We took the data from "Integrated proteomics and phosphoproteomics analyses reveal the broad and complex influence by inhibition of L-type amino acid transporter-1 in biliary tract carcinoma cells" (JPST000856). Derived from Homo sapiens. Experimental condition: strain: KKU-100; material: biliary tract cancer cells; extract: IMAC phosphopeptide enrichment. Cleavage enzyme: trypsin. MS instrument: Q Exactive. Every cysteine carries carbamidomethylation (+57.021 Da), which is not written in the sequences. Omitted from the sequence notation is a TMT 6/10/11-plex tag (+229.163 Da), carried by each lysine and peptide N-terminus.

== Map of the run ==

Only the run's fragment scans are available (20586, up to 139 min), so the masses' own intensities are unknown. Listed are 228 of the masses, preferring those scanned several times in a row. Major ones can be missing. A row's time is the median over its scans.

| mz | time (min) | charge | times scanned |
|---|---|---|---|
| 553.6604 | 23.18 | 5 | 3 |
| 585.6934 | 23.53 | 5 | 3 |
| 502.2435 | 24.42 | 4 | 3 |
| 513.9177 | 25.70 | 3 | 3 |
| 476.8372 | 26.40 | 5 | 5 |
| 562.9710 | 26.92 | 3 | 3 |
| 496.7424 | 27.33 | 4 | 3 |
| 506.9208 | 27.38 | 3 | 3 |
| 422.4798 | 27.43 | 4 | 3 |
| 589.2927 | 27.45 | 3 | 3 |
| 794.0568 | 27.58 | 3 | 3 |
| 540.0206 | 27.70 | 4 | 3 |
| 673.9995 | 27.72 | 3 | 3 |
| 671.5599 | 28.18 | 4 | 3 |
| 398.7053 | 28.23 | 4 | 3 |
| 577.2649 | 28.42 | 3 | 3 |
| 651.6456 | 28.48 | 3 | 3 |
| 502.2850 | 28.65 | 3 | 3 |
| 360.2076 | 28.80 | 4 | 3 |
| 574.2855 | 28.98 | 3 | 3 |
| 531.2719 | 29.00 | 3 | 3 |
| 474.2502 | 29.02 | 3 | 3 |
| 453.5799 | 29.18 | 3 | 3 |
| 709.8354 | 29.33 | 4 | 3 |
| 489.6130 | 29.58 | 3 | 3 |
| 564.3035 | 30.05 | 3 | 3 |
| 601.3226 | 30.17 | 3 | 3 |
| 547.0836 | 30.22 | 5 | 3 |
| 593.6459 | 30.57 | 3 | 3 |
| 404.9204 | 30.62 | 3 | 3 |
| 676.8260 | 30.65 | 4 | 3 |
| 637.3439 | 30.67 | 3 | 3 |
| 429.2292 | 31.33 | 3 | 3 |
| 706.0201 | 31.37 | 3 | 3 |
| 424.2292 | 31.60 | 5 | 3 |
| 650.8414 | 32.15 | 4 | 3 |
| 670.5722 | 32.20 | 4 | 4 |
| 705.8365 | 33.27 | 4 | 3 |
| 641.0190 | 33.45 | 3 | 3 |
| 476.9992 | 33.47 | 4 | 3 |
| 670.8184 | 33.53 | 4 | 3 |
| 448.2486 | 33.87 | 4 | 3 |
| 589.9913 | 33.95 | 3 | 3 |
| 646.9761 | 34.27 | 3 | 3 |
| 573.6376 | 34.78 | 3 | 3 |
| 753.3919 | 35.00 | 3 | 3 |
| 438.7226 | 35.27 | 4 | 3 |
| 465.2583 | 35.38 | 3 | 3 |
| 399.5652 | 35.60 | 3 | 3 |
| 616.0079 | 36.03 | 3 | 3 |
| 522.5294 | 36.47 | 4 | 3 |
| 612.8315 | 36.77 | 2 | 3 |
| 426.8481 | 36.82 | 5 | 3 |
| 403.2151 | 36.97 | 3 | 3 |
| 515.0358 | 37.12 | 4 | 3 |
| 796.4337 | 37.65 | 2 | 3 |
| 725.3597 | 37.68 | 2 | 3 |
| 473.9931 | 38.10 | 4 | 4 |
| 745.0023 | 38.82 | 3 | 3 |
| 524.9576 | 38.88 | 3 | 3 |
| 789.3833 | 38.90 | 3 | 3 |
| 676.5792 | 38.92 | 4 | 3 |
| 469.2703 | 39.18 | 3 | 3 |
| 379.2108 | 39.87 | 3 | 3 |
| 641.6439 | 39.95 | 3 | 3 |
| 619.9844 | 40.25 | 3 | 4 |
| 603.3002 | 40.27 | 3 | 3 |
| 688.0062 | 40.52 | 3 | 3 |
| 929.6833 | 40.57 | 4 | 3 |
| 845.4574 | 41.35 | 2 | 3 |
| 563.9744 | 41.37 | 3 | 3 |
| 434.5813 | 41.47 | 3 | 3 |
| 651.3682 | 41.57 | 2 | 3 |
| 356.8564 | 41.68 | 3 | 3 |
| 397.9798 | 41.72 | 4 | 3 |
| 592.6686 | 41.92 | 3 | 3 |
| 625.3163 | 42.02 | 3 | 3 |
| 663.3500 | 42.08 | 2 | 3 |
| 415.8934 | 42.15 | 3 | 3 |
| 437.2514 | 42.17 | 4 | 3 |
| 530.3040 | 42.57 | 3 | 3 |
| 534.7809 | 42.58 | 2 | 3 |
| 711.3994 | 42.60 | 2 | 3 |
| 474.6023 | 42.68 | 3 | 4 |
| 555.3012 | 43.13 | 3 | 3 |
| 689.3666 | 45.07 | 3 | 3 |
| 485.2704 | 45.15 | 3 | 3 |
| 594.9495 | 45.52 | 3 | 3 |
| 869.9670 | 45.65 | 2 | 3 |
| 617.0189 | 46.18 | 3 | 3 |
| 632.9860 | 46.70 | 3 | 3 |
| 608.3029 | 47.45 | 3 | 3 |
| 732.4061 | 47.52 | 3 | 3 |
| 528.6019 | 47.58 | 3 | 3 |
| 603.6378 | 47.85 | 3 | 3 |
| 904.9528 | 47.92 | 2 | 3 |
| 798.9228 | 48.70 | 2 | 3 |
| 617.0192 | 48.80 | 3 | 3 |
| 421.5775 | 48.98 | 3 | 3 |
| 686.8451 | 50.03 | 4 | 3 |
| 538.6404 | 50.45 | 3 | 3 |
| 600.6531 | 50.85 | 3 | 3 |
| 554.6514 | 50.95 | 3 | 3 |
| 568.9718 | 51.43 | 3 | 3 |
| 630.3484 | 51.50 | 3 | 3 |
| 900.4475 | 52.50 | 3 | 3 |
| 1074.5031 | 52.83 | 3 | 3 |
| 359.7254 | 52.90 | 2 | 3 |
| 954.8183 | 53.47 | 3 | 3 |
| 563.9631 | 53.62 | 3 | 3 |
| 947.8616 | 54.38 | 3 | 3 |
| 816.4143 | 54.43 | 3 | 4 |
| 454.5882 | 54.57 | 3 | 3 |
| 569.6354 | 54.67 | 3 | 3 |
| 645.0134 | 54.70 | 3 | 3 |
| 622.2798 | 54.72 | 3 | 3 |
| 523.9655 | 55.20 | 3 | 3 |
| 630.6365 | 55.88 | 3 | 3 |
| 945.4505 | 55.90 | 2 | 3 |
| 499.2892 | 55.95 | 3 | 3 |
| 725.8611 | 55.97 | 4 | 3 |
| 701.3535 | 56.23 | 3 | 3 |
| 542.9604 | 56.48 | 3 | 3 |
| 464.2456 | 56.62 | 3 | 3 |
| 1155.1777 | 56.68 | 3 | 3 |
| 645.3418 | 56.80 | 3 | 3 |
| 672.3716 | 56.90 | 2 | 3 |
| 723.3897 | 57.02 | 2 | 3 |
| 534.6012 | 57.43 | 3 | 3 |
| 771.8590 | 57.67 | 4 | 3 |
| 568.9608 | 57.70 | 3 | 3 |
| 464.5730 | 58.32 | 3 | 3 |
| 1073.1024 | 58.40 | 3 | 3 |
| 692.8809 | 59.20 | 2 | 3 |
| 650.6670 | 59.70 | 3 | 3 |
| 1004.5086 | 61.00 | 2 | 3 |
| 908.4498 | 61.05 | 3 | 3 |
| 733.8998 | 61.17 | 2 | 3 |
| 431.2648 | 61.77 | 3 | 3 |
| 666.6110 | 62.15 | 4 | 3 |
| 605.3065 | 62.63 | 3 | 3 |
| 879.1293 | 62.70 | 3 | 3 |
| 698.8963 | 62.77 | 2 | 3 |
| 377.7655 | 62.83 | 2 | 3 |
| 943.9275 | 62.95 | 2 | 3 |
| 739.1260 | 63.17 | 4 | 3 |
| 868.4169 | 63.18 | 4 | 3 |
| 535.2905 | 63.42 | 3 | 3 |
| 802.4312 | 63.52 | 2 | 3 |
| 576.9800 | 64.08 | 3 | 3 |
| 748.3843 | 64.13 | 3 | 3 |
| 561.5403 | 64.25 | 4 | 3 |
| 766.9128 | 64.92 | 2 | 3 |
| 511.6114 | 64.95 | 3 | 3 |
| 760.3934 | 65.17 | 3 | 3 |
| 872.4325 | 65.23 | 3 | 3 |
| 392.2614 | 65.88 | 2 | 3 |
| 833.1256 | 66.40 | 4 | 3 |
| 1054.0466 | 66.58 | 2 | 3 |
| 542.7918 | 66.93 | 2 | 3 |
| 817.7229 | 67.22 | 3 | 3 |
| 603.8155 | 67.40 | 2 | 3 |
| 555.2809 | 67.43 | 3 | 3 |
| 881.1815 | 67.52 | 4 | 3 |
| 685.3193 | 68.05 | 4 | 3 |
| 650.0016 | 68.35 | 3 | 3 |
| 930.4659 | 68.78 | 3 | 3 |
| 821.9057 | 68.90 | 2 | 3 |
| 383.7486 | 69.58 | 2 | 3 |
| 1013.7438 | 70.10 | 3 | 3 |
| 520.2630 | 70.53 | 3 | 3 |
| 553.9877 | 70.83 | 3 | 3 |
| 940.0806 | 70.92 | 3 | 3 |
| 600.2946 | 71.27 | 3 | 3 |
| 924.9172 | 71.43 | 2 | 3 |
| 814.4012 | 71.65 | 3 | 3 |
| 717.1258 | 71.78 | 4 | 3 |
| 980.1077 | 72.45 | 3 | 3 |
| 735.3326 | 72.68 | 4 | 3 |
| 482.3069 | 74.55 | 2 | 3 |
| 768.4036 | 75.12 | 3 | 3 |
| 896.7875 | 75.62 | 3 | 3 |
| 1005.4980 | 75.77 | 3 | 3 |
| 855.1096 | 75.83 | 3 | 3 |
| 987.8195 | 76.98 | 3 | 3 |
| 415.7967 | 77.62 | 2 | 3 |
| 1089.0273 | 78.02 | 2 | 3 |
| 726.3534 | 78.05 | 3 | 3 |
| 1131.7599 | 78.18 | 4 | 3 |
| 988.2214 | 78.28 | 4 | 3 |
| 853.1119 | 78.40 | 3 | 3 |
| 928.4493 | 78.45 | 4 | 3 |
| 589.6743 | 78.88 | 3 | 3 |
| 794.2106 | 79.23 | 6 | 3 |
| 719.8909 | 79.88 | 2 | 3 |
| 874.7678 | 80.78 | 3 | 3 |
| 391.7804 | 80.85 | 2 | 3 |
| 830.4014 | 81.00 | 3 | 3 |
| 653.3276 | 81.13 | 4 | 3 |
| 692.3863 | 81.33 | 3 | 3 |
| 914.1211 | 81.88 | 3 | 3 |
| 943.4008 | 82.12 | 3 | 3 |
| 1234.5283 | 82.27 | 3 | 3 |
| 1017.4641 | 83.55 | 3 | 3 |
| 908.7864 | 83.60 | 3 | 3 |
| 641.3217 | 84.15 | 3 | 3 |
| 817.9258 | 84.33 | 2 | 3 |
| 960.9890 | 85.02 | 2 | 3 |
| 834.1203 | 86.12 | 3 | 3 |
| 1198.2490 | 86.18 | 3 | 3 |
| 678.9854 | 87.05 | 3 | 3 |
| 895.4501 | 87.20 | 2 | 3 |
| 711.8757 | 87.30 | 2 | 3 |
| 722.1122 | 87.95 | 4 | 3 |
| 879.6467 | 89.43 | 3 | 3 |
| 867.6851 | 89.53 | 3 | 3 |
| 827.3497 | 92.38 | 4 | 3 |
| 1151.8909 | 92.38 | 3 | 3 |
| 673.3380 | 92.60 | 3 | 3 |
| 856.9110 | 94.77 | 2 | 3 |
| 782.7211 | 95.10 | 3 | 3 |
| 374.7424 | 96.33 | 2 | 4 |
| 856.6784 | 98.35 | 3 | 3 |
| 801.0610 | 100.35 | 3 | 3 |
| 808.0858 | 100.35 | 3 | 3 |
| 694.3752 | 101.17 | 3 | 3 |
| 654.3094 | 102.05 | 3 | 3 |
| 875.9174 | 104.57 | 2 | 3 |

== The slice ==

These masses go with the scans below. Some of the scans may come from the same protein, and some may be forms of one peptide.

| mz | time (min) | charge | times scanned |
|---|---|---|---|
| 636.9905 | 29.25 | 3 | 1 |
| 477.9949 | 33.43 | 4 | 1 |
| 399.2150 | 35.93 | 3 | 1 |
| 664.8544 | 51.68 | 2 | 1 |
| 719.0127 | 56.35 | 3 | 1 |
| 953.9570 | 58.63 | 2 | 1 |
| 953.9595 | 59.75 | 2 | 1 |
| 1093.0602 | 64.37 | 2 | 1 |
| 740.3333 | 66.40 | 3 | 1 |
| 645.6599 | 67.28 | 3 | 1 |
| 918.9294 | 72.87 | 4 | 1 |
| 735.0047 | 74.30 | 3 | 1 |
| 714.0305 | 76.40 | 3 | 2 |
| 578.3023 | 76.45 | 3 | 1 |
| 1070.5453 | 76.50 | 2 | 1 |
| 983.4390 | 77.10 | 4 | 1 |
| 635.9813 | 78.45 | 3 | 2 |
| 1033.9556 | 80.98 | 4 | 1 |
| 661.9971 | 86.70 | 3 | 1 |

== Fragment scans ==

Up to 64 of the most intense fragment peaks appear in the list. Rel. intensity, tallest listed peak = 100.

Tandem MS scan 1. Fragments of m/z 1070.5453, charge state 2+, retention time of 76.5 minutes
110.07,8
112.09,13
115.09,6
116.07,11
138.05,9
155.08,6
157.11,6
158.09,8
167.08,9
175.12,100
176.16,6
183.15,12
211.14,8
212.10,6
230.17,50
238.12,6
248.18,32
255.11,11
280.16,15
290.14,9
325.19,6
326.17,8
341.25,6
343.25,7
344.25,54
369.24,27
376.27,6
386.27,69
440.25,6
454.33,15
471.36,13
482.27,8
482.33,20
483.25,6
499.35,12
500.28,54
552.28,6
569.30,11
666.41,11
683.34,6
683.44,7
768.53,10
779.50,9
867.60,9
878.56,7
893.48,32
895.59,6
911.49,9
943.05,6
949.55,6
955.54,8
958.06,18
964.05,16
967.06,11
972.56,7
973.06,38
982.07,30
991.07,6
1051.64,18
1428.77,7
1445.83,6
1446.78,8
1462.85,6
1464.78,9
Leading candidate: RIPSIVSS(ph)PLNS(ph)PLDR (probable); or RIPSIVS(ph)SPLNS(ph)PLDR (outside chance)
Fragment assignments for the leading candidate:
| m/z | ion |
|---|---|
| 112.09 | imm R-17 |
| 157.11 | y1-18 |
| 158.09 | y1-17 |
| 175.12 | y1 |
| 183.15 | internal IP-28 |
| 211.14 | internal IP |
| 230.17 | tag ion |
| 290.14 | y2 |
| 325.19 | internal PLN |
| 326.17 | internal PLD |
| 386.27 | b1 |
| 471.36 | a2 |
| 482.27 | y4-18 |
| 482.33 | b2-17 |
| 483.25 | y4-17 |
| 499.35 | b2 |
| 500.28 | y4 |
| 569.30 | y5-98 |
| 666.41 | b4-17 |
| 683.34 | y6-98 |
| 683.44 | b4 |
| 779.50 | b5-17 |
| 867.60 | a6 |
| 878.56 | b6-17 |
| 893.48 | y8-98 |
| 895.59 | b6 |
| 1051.64 | b8-98 |

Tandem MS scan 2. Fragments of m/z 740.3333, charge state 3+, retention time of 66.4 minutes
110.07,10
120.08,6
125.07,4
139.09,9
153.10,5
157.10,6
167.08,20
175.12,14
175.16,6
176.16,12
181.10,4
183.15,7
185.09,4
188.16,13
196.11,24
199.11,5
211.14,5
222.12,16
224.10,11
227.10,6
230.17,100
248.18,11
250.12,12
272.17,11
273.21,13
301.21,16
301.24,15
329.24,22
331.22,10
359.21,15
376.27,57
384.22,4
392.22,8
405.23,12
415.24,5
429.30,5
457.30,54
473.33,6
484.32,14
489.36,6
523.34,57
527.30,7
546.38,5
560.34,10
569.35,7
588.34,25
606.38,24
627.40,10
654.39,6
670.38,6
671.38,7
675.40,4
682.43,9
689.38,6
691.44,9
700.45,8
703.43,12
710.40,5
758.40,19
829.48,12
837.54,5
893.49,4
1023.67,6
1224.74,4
Leading candidate: VQMTS(ph)PSSTGS(ph)PM(ox)FK (uncertain); or VQMTS(ph)PSS(ph)TGSPM(ox)FK (outside chance); or VQMTS(ph)PS(ph)STGSPM(ox)FK (outside chance); or VQMTS(ph)PSST(ph)GSPM(ox)FK (outside chance)
Fragment assignments for the leading candidate:
| m/z | ion |
|---|---|
| 120.08 | imm F |
| 230.17 | tag ion |
| 301.24 | a1 |
| 329.24 | b1 |
| 376.27 | y1 |
| 384.22 | y4^2 |
| 429.30 | a2 |
| 457.30 | b2 |
| 523.34 | y2 |
| 560.34 | a3 |
| 588.34 | b3 |
| 606.38 | y3-64 |
| 670.38 | y3 |
| 671.38 | b4-18 |
| 689.38 | b4 |
| 703.43 | y4-64 |
| 758.40 | b5-98 |

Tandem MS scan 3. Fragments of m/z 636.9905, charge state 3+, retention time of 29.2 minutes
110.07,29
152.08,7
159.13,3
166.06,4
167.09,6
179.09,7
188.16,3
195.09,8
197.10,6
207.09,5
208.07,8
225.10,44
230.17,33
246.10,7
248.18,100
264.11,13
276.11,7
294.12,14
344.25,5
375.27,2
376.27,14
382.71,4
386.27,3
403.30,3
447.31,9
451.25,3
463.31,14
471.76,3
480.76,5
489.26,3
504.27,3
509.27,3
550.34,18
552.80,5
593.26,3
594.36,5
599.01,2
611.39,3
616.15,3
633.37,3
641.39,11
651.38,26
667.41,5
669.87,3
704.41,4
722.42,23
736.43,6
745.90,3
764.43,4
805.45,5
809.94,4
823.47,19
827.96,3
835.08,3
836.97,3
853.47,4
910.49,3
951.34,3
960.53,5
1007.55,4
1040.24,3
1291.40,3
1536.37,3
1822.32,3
Leading candidate: SHS(ph)LSQHTATSSK (uncertain); or S(ph)HSLSQHTATSSK (outside chance); or SHSLS(ph)QHTATSSK (outside chance)
Fragment assignments for the leading candidate:
| m/z | ion |
|---|---|
| 110.07 | imm H |
| 230.17 | tag ion |
| 376.27 | y1 |
| 463.31 | y2 |
| 471.76 | y7-18^2 |
| 480.76 | y7^2 |
| 550.34 | y3 |
| 593.26 | a3 |
| 633.37 | y4-18 |
| 651.38 | y4 |
| 704.41 | y5-18 |
| 722.42 | y5 |
| 805.45 | y6-18 |
| 823.47 | y6 |
| 960.53 | y7 |

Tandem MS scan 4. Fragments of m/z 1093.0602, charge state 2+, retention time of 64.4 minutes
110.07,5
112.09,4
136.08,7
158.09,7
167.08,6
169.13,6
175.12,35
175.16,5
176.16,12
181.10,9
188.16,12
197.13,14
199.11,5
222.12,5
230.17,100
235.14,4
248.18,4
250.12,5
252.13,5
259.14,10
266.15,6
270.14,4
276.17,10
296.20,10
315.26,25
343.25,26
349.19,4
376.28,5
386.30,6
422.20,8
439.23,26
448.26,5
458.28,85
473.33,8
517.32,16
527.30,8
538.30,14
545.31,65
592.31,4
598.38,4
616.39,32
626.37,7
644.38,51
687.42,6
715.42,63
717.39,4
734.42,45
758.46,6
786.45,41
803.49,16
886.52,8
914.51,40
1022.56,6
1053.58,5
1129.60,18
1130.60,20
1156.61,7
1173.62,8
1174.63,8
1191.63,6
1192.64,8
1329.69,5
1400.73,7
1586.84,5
Leading candidate: IDSVAAQPTATS(ph)PVVYTR (favoured); or IDSVAAQPT(ph)ATSPVVYTR (outside chance); or IDSVAAQPTAT(ph)SPVVYTR (outside chance)
Fragment assignments for the leading candidate:
| m/z | ion |
|---|---|
| 112.09 | imm R-17 |
| 136.08 | imm Y |
| 158.09 | y1-17 |
| 169.13 | internal PV-28 |
| 175.12 | y1 |
| 181.10 | internal PT-18 |
| 197.13 | internal PV |
| 199.11 | internal PT |
| 230.17 | tag ion |
| 252.13 | internal PTA-18 |
| 259.14 | y2-17 |
| 270.14 | internal PTA |
| 276.17 | y2 |
| 296.20 | internal PVV |
| 315.26 | a1 |
| 343.25 | b1 |
| 422.20 | y3-17 |
| 439.23 | y3 |
| 458.28 | b2 |
| 517.32 | a3 |
| 527.30 | b3-18 |
| 538.30 | y4 |
| 545.31 | b3 |
| 616.39 | a4 |
| 626.37 | b4-18 |
| 644.38 | b4 |
| 687.42 | a5 |
| 715.42 | b5 |
| 717.39 | y6-17 |
| 734.42 | y6 |
| 758.46 | a6 |
| 786.45 | b6 |
| 886.52 | a7 |
| 914.51 | b7 |
| 1173.62 | y11-98 |
| 1174.63 | y11-98 M+1 |

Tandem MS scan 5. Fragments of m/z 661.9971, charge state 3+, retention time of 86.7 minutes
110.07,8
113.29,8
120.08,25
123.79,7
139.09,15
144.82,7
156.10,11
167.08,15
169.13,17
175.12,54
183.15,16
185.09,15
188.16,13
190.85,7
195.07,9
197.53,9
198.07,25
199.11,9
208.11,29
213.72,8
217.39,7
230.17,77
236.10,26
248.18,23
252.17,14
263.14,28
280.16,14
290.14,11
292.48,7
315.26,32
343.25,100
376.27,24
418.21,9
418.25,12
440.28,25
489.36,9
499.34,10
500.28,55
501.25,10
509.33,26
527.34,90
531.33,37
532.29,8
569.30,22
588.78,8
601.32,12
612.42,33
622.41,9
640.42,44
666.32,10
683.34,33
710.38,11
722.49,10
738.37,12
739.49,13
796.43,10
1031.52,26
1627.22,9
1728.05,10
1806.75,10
Relative to scan 1, this peptide measures about 156.11 Da lighter. The peaks in common include that scan's y1, y2 and y4. Shifted by that mass: scan 1's b2 to 343.25 (b1 here), b4 to 527.34 (b3 here), b6 to 739.49 (b5 here).
Leading candidate: IPSIVSS(ph)PLNS(ph)PLDR (favoured); or IPSIVS(ph)SPLNS(ph)PLDR (outside chance)
Fragment assignments for the leading candidate:
| m/z | ion |
|---|---|
| 167.08 | internal PS-18 |
| 175.12 | y1 |
| 185.09 | internal PS |
| 230.17 | tag ion |
| 290.14 | y2 |
| 315.26 | a1 |
| 343.25 | b1 |
| 499.34 | a3 |
| 500.28 | y4 |
| 509.33 | b3-18 |
| 527.34 | b3 |
| 569.30 | y5-98 |
| 612.42 | a4 |
| 622.41 | b4-18 |
| 640.42 | b4 |
| 683.34 | y6-98 |
| 739.49 | b5 |
| 796.43 | y7-98 |

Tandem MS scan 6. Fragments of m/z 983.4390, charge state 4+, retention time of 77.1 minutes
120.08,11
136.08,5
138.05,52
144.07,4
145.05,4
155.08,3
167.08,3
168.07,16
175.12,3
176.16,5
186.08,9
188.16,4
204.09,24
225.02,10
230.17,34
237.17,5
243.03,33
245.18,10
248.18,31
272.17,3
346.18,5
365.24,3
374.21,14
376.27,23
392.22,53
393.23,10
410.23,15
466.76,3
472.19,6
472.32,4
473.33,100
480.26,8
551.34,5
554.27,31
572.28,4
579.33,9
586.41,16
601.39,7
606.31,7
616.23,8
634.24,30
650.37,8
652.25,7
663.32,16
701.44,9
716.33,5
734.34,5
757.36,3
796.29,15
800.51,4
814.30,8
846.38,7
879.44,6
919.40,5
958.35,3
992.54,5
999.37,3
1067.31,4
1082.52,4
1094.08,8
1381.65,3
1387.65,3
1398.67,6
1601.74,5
Leading candidate: YSVANDTGFVDIPK with an N-glycan of about 1947 Da, composition not settled (probable)
Fragment assignments:
| m/z | ion |
|---|---|
| 120.08 | imm F |
| 136.08 | imm Y |
| 138.05 | oxonium HexNAc fragment |
| 144.07 | oxonium HexNAc fragment |
| 168.07 | oxonium HexNAc-2H2O |
| 186.08 | oxonium HexNAc-H2O |
| 204.09 | oxonium HexNAc |
| 230.17 | tag ion |
| 237.17 | y2^2 |
| 365.24 | a1 |
| 376.27 | y1 |
| 393.23 | b1 |
| 473.33 | y2 |
| 480.26 | b2 |
| 551.34 | a3 |
| 579.33 | b3 |
| 586.41 | y3 |
| 650.37 | b4 |
| 701.44 | y4 |
| 800.51 | y5 |
| 879.44 | b6 |
| 992.54 | Y0^2 |
| 1094.08 | Y1^2 |
| 1381.65 | b11-17 |
| 1398.67 | b11 |

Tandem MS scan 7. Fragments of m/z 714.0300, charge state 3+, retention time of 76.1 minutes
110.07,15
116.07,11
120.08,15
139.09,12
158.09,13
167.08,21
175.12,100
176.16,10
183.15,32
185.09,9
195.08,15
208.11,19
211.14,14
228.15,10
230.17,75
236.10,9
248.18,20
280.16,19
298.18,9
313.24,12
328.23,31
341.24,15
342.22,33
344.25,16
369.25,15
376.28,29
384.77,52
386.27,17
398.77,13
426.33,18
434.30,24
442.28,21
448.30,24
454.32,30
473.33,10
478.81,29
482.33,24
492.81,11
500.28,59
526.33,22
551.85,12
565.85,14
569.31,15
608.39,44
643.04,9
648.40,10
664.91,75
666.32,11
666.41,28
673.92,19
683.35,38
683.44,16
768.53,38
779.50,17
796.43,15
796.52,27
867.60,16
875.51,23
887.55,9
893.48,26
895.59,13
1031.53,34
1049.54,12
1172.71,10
The same neutral mass as scan 1, at another charge and at about the same time. The peaks in common include that scan's b1, b4, b6, y1 and y4.
Leading candidate: RIPSIVSS(ph)PLNS(ph)PLDR (favoured); or RIPSIVS(ph)SPLNS(ph)PLDR (outside chance)
Fragment assignments for the leading candidate:
| m/z | ion |
|---|---|
| 158.09 | y1-17 |
| 175.12 | y1 |
| 230.17 | tag ion |
| 280.16 | internal IPS-18 |
| 298.18 | internal IPS |
| 342.22 | b4^2 |
| 386.27 | b1 |
| 398.77 | b5^2 |
| 448.30 | b6^2 |
| 482.33 | b2-17 |
| 500.28 | y4 |
| 526.33 | b8-98^2 |
| 569.31 | y5-98 |
| 666.41 | b4-17 |
| 683.35 | y6-98 |
| 683.44 | b4 |
| 768.53 | a5 |
| 779.50 | b5-17 |
| 796.43 | y7-98 |
| 796.52 | b5 |
| 867.60 | a6 |
| 893.48 | y8-98 |
| 895.59 | b6 |

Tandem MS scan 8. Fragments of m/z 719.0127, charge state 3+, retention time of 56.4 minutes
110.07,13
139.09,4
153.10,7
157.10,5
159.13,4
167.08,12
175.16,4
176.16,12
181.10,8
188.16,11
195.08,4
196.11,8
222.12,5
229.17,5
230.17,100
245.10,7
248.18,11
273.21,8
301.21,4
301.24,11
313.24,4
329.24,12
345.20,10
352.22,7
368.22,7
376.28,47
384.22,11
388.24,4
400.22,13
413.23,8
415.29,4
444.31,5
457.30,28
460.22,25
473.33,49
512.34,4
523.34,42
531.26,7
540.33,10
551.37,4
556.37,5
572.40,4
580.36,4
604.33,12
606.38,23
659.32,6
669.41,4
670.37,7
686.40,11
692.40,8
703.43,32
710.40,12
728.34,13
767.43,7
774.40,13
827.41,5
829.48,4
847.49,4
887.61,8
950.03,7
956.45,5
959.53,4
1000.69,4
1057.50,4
Leading candidate: VQM(ox)TS(ph)PSSTGSPM(ox)FK (uncertain); or VQM(ox)TSPSSTGS(ph)PM(ox)FK (outside chance); or VQM(ox)T(ph)SPSSTGSPM(ox)FK (outside chance)
Fragment assignments for the leading candidate:
| m/z | ion |
|---|---|
| 230.17 | tag ion |
| 301.24 | a1 |
| 329.24 | b1 |
| 352.22 | y4-64^2 |
| 376.28 | y1 |
| 384.22 | y4^2 |
| 457.30 | b2 |
| 523.34 | y2 |
| 540.33 | b3-64 |
| 604.33 | b3 |
| 606.38 | y3-64 |
| 670.37 | y3 |
| 703.43 | y4-64 |
| 767.43 | y4 |
| 774.40 | b5-98 |
| 847.49 | y6-64 |

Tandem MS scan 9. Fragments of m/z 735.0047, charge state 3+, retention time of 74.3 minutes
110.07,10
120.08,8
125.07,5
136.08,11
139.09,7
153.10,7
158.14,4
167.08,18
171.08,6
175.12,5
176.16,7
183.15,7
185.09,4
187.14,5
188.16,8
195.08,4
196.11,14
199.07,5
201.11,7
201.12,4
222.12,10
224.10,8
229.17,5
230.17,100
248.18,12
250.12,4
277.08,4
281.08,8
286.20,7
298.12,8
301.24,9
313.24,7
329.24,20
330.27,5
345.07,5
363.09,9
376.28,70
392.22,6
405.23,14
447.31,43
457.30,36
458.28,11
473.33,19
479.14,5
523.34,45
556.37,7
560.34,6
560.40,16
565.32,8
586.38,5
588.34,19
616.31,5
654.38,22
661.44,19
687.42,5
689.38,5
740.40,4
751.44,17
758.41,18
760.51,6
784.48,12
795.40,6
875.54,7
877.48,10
Leading candidate: VQMTS(ph)PSSTGS(ph)PMFK (favoured); or VQMTS(ph)PSS(ph)TGSPMFK (outside chance); or VQMTS(ph)PS(ph)STGSPMFK (outside chance); or VQMTS(ph)PSST(ph)GSPMFK (outside chance)
Fragment assignments for the leading candidate:
| m/z | ion |
|---|---|
| 120.08 | imm F |
| 230.17 | tag ion |
| 301.24 | a1 |
| 329.24 | b1 |
| 376.28 | y1 |
| 457.30 | b2 |
| 523.34 | y2 |
| 560.34 | a3 |
| 588.34 | b3 |
| 654.38 | y3 |
| 689.38 | b4 |
| 751.44 | y4 |
| 758.41 | b5-98 |
| 877.48 | y6-98 |

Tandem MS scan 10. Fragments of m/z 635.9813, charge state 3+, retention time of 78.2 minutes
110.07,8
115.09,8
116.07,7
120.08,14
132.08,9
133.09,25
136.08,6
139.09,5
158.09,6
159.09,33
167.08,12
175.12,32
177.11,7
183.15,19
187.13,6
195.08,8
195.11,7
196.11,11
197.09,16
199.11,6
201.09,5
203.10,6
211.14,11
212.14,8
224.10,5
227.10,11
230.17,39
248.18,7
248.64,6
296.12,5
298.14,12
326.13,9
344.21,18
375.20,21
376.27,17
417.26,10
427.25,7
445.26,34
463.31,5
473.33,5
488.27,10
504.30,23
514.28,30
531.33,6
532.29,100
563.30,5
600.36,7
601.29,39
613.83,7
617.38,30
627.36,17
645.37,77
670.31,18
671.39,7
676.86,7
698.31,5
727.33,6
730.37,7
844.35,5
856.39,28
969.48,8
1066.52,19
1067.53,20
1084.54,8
Leading candidate: NTSLPPLWS(ph)PEAER (secure)
Fragment assignments:
| m/z | ion |
|---|---|
| 158.09 | y1-17 |
| 159.09 | imm W |
| 175.12 | y1 |
| 183.15 | internal LP-28 |
| 195.11 | internal PP |
| 199.11 | internal PE-28 |
| 201.09 | internal EA |
| 211.14 | internal LP |
| 227.10 | internal PE |
| 230.17 | tag ion |
| 298.14 | internal PEA |
| 344.21 | b1 |
| 375.20 | y3 |
| 417.26 | a2 |
| 427.25 | b2-18 |
| 445.26 | b2 |
| 504.30 | a3 |
| 514.28 | b3-18 |
| 532.29 | b3 |
| 601.29 | y5 |
| 617.38 | a4 |
| 627.36 | b4-18 |
| 645.37 | b4 |
| 670.31 | y6-98 |
| 856.39 | y7-98 |
| 969.48 | y8-98 |
| 1066.52 | y9-98 |
| 1067.53 | y9-98 M+1 |

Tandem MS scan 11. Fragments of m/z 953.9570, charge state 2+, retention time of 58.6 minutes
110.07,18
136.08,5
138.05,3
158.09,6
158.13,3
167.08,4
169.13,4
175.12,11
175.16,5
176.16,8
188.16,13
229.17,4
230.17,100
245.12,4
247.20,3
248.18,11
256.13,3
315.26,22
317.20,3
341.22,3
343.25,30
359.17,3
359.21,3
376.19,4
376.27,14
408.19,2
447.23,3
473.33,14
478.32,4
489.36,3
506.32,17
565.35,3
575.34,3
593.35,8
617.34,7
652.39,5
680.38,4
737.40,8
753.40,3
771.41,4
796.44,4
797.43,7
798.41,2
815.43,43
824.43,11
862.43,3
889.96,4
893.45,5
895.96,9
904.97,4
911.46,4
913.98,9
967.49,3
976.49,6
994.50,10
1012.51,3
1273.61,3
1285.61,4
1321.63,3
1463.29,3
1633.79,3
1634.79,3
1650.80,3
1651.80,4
Leading candidate: LYSSGSST(ph)PTGLAGGSR (probable)
Fragment assignments:
| m/z | ion |
|---|---|
| 136.08 | imm Y |
| 158.09 | y1-17 |
| 175.12 | y1 |
| 230.17 | tag ion |
| 245.12 | y2-17 |
| 256.13 | internal PTG |
| 315.26 | a1 |
| 343.25 | b1 |
| 359.17 | y4-17 |
| 376.19 | y4 |
| 447.23 | y5 |
| 478.32 | a2 |
| 506.32 | b2 |
| 565.35 | a3 |
| 575.34 | b3-18 |
| 593.35 | b3 |
| 617.34 | y7 |
| 652.39 | a4 |
| 680.38 | b4 |
| 737.40 | b5 |
| 796.44 | a6 |
| 797.43 | y9-18 |
| 798.41 | y9-17 |
| 815.43 | y9 |
| 824.43 | b6 |
| 893.45 | b7-18 |
| 904.97 | parent-98^2 |
| 911.46 | b7 |
| 994.50 | b8-98 |

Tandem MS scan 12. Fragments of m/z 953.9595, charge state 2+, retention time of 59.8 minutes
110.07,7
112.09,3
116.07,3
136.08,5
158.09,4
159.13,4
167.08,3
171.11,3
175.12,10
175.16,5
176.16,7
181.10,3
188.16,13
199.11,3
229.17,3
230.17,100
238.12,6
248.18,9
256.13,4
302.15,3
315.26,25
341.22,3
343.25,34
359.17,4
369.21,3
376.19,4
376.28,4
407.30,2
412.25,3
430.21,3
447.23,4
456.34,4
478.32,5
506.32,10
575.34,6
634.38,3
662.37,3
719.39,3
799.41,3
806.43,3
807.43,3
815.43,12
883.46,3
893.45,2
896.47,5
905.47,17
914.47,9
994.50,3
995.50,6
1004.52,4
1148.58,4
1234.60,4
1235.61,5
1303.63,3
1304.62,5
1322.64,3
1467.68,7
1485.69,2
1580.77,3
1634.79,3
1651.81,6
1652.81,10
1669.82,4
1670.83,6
Same precursor as scan 11. A modification may sit on another residue here, which would move the fragments between the two sites. Shared peaks include scan 11's b1, b2, y1, y4, y5 and y9.
Leading candidate: LYS(ph)SGSSTPTGLAGGSR (secure)
Fragment assignments:
| m/z | ion |
|---|---|
| 112.09 | imm R-17 |
| 136.08 | imm Y |
| 158.09 | y1-17 |
| 175.12 | y1 |
| 230.17 | tag ion |
| 238.12 | internal PTG-18 |
| 256.13 | internal PTG |
| 302.15 | y3-17 |
| 315.26 | a1 |
| 343.25 | b1 |
| 359.17 | y4-17 |
| 369.21 | internal PTGL |
| 376.19 | y4 |
| 430.21 | y5-17 |
| 447.23 | y5 |
| 478.32 | a2 |
| 506.32 | b2 |
| 575.34 | b3-98 |
| 662.37 | b4-98 |
| 719.39 | b5-98 |
| 806.43 | b6-98 |
| 815.43 | y9 |
| 893.45 | b7-98 |
| 994.50 | b8-98 |
| 1234.60 | y14 |
| 1235.61 | y14 M+1 |
| 1303.63 | y15-98 |

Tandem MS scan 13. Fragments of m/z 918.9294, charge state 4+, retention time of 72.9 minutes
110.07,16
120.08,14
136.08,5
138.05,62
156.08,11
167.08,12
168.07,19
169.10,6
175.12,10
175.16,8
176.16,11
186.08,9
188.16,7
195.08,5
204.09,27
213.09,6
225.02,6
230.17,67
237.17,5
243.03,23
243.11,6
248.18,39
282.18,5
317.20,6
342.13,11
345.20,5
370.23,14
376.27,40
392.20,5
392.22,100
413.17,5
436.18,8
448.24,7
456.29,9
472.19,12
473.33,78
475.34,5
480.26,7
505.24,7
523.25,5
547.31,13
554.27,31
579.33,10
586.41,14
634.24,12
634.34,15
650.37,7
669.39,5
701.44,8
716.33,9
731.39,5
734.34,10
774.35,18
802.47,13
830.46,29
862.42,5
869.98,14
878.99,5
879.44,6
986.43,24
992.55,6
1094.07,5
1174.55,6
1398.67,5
Leading candidate: YSVANDTGFVDIPK carrying about 1687 Da of N-glycan of unsettled composition, taking the precursor as the M+2 isotope peak (probable)
Fragment assignments:
| m/z | ion |
|---|---|
| 120.08 | imm F |
| 136.08 | imm Y |
| 138.05 | oxonium HexNAc fragment |
| 168.07 | oxonium HexNAc-2H2O |
| 186.08 | oxonium HexNAc-H2O |
| 204.09 | oxonium HexNAc |
| 230.17 | tag ion |
| 237.17 | y2^2 |
| 376.27 | y1 |
| 473.33 | y2 |
| 480.26 | b2 |
| 579.33 | b3 |
| 586.41 | y3 |
| 650.37 | b4 |
| 701.44 | y4 |
| 862.42 | b6-17 |
| 879.44 | b6 |
| 992.55 | Y0^2 |
| 1094.07 | Y1^2 |
| 1398.67 | b11 |

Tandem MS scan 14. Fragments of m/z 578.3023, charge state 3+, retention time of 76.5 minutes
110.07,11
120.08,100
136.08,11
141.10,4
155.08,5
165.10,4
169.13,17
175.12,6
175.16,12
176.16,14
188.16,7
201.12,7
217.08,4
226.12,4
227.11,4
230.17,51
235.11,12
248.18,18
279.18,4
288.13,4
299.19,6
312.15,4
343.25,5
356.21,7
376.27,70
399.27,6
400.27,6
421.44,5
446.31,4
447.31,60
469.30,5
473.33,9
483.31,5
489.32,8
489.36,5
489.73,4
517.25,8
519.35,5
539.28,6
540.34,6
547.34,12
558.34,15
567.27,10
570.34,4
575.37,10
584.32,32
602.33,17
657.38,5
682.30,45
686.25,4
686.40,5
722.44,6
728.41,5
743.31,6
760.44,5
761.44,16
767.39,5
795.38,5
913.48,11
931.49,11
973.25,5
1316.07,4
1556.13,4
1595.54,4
Leading candidate: S(ph)GIDITDFQAK (secure)
Fragment assignments:
| m/z | ion |
|---|---|
| 120.08 | imm F |
| 217.08 | internal TD |
| 230.17 | tag ion |
| 356.21 | b2-98 |
| 376.27 | y1 |
| 447.31 | y2 |
| 469.30 | b3-98 |
| 539.28 | a3 |
| 558.34 | y3-17 |
| 567.27 | b3 |
| 575.37 | y3 |
| 584.32 | b4-98 |
| 682.30 | b4 |
| 722.44 | y4 |
| 767.39 | a5 |
| 795.38 | b5 |
| 913.48 | b7-98 |

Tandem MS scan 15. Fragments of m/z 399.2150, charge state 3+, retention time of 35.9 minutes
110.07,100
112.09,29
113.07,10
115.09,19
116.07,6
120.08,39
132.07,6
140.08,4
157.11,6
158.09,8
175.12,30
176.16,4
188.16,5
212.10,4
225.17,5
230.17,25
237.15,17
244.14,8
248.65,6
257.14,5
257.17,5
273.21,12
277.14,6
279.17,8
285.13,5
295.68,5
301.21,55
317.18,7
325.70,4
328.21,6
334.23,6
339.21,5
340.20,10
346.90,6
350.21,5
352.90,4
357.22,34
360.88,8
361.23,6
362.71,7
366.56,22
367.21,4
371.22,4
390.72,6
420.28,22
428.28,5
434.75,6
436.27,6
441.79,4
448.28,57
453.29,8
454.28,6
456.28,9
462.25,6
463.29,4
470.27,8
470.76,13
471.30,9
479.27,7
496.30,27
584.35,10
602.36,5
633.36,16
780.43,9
Leading candidate: AFHRLS(ph)R (secure)
Fragment assignments:
| m/z | ion |
|---|---|
| 110.07 | imm H |
| 112.09 | imm R-17 |
| 120.08 | imm F |
| 157.11 | y1-18 |
| 158.09 | y1-17 |
| 175.12 | y1 |
| 230.17 | tag ion |
| 244.14 | y2-98 |
| 257.14 | internal FH-28 |
| 257.17 | y4-98^2 |
| 273.21 | a1 |
| 285.13 | internal FH |
| 301.21 | b1 |
| 325.70 | y5-98^2 |
| 357.22 | y3-98 |
| 362.71 | b4-17^2 |
| 366.56 | parent-98^3 |
| 371.22 | b4^2 |
| 420.28 | a2 |
| 448.28 | b2 |

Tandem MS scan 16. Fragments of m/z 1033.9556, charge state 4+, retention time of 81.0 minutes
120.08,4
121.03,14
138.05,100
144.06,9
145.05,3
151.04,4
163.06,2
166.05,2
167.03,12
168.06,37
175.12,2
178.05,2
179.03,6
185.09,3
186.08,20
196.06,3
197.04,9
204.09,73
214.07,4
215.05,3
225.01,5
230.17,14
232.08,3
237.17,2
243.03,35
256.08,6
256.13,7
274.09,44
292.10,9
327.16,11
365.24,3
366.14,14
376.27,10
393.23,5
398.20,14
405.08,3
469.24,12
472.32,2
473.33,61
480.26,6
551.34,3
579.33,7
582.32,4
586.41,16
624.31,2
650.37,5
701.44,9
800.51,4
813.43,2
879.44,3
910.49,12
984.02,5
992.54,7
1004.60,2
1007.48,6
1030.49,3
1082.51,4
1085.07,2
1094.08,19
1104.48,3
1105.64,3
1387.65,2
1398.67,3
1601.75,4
Leading candidate: YSVANDTGFVDIPK carrying about 2148 Da of N-glycan of unsettled composition, taking the precursor as the M+1 isotope peak (probable)
Fragment assignments:
| m/z | ion |
|---|---|
| 120.08 | imm F |
| 138.05 | oxonium HexNAc fragment |
| 144.06 | oxonium HexNAc fragment |
| 168.06 | oxonium HexNAc-2H2O |
| 186.08 | oxonium HexNAc-H2O |
| 204.09 | oxonium HexNAc |
| 230.17 | tag ion |
| 237.17 | y2^2 |
| 274.09 | oxonium NeuAc-H2O |
| 292.10 | oxonium NeuAc |
| 365.24 | a1 |
| 366.14 | oxonium HexHexNAc |
| 376.27 | y1 |
| 393.23 | b1 |
| 473.33 | y2 |
| 480.26 | b2 |
| 551.34 | a3 |
| 579.33 | b3 |
| 586.41 | y3 |
| 650.37 | b4 |
| 701.44 | y4 |
| 800.51 | y5 |
| 879.44 | b6 |
| 992.54 | Y0^2 |
| 1004.60 | y7 |
| 1094.08 | Y1^2 |
| 1105.64 | y8 |
| 1398.67 | b11 |

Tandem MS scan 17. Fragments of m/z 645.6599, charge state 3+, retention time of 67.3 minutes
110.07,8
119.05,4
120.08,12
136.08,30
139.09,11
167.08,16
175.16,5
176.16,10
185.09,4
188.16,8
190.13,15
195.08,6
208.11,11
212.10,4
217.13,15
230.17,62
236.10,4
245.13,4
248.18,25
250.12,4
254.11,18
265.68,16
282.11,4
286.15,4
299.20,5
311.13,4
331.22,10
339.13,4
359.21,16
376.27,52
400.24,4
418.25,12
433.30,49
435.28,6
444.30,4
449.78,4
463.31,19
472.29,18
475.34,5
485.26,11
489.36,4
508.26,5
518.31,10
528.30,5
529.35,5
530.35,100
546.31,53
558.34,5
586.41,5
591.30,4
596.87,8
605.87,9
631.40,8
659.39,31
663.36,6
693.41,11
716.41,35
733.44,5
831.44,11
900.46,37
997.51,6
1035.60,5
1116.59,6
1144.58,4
Leading candidate: TSQLGDS(ph)PFYPGK (secure)
Fragment assignments:
| m/z | ion |
|---|---|
| 120.08 | imm F |
| 136.08 | imm Y |
| 217.13 | internal PF-28 |
| 230.17 | tag ion |
| 245.13 | internal PF |
| 265.68 | y3^2 |
| 331.22 | b1 |
| 376.27 | y1 |
| 400.24 | b2-18 |
| 418.25 | b2 |
| 433.30 | y2 |
| 518.31 | a3 |
| 528.30 | b3-18 |
| 530.35 | y3 |
| 546.31 | b3 |
| 631.40 | a4 |
| 659.39 | b4 |
| 693.41 | y4 |
| 716.41 | b5 |
| 831.44 | b6 |
| 900.46 | b7-98 |
| 997.51 | b8-98 |
| 1144.58 | b9-98 |

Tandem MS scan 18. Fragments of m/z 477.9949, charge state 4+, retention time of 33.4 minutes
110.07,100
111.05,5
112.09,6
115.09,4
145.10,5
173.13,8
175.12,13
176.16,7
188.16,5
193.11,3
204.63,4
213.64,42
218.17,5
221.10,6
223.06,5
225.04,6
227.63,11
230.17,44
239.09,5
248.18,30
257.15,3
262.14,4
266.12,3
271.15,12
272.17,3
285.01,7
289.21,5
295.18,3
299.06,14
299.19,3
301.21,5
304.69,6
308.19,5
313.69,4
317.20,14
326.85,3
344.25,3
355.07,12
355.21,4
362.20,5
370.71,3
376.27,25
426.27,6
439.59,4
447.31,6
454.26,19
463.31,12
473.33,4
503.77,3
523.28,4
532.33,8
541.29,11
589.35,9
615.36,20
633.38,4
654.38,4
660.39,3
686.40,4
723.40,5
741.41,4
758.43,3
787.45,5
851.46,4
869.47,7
Leading candidate: SHSLSQHTATS(ph)SK (uncertain); or SHSLSQHTAT(ph)SSK (outside chance); or SHSLSQHT(ph)ATSSK (outside chance); or SHSLSQHTATSS(ph)K (outside chance)
Fragment assignments for the leading candidate:
| m/z | ion |
|---|---|
| 110.07 | imm H |
| 227.63 | b2^2 |
| 230.17 | tag ion |
| 262.14 | b3-18^2 |
| 266.12 | internal QH |
| 271.15 | b3^2 |
| 289.21 | a1 |
| 317.20 | b1 |
| 362.20 | b5-18^2 |
| 376.27 | y1 |
| 426.27 | a2 |
| 454.26 | b2 |
| 463.31 | y2 |
| 503.77 | b7^2 |
| 523.28 | b3-18 |
| 532.33 | y3-98 |
| 541.29 | b3 |
| 633.38 | y4-98 |
| 654.38 | b4 |
| 723.40 | b5-18 |
| 741.41 | b5 |
| 851.46 | b6-18 |
| 869.47 | b6 |

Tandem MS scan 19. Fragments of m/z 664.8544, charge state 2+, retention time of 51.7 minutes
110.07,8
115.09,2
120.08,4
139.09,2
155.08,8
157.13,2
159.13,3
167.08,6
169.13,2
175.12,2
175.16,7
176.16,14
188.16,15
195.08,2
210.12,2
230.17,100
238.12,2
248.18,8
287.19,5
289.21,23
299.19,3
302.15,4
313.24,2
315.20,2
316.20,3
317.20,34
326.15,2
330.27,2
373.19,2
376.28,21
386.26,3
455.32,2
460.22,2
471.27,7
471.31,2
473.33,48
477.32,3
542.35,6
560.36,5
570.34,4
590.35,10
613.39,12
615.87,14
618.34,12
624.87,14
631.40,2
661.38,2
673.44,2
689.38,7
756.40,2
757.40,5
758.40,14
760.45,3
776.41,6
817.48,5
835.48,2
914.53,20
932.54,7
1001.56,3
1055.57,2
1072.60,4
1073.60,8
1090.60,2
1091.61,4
Leading candidate: SPGFAS(ph)PK (secure)
Fragment assignments:
| m/z | ion |
|---|---|
| 120.08 | imm F |
| 155.08 | internal PG |
| 230.17 | tag ion |
| 289.21 | a1 |
| 302.15 | internal PGF |
| 317.20 | b1 |
| 373.19 | internal PGFA |
| 376.28 | y1 |
| 386.26 | a2 |
| 455.32 | y2-18 |
| 471.27 | b3 |
| 473.33 | y2 |
| 542.35 | y3-98 |
| 590.35 | a4 |
| 613.39 | y4-98 |
| 615.87 | parent-98^2 |
| 618.34 | b4 |
| 661.38 | a5 |
| 689.38 | b5 |
| 758.40 | b6-98 |
| 760.45 | y5-98 |
| 817.48 | y6-98 |
| 914.53 | y7-98 |

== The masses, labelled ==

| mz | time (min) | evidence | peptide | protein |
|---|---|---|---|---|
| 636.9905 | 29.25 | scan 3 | SHS(ph)LSQHTATSSK (site uncertain) | NUP153 |
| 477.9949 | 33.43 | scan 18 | SHSLSQHTATS(ph)SK (site uncertain) | NUP153 |
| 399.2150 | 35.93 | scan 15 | AFHRLS(ph)R | SIPA1L3 |
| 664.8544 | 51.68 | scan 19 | SPGFAS(ph)PK | NUP153 |
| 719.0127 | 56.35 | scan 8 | VQM(ox)TS(ph)PSSTGSPM(ox)FK (site uncertain) | NUP153 |
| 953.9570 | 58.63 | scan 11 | LYSSGSST(ph)PTGLAGGSR | SIPA1L3 |
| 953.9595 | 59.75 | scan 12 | LYS(ph)SGSSTPTGLAGGSR | SIPA1L3 |
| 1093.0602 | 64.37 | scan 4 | IDSVAAQPTATS(ph)PVVYTR (site uncertain) | NUP153 |
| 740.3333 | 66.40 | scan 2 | VQMTS(ph)PSSTGS(ph)PM(ox)FK (site uncertain) | NUP153 |
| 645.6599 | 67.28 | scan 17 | TSQLGDS(ph)PFYPGK | NUP153 |
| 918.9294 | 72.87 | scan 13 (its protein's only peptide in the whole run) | YSVANDTGFVDIPK with an N-glycan of about 1687 Da, composition not settled, taking the precursor as the M+2 isotope peak | CTSL (rests on one peptide) |
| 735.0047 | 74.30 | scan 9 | VQMTS(ph)PSSTGS(ph)PMFK (site uncertain) | NUP153 |
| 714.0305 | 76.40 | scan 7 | RIPSIVSS(ph)PLNS(ph)PLDR (site uncertain) | NUP153 |
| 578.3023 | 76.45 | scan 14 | S(ph)GIDITDFQAK | NUP153 |
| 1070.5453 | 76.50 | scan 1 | RIPSIVSS(ph)PLNS(ph)PLDR (site uncertain) | NUP153 |
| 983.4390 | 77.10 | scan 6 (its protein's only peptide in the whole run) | YSVANDTGFVDIPK plus an N-glycan near 1947 Da; its composition is open | CTSL (rests on one peptide) |
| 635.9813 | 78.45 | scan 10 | NTSLPPLWS(ph)PEAER | NUP153 |
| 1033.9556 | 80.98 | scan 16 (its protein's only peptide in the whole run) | YSVANDTGFVDIPK carrying about 2148 Da of N-glycan of unsettled composition, taking the precursor as the M+1 isotope peak | CTSL (rests on one peptide) |
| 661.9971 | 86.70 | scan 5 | IPSIVSS(ph)PLNS(ph)PLDR (site uncertain) | NUP153 |

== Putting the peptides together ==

- Scans 1, 2, 3, 4, 5, 7, 8, 9, 10, 14, 17, 18 and 19: 9 peptides of Nuclear pore complex protein Nup153 (NUP153, P49790). These scans cover residues 201-227, 251-263, 327-353, 512-526 and 614-639 of its 1475 residues.
- Scans 11, 12 and 15: 2 peptides of Signal-induced proliferation-associated 1-like protein 3 (SIPA1L3, O60292). These scans cover residues 137-143 and 1380-1396 of its 1781 residues.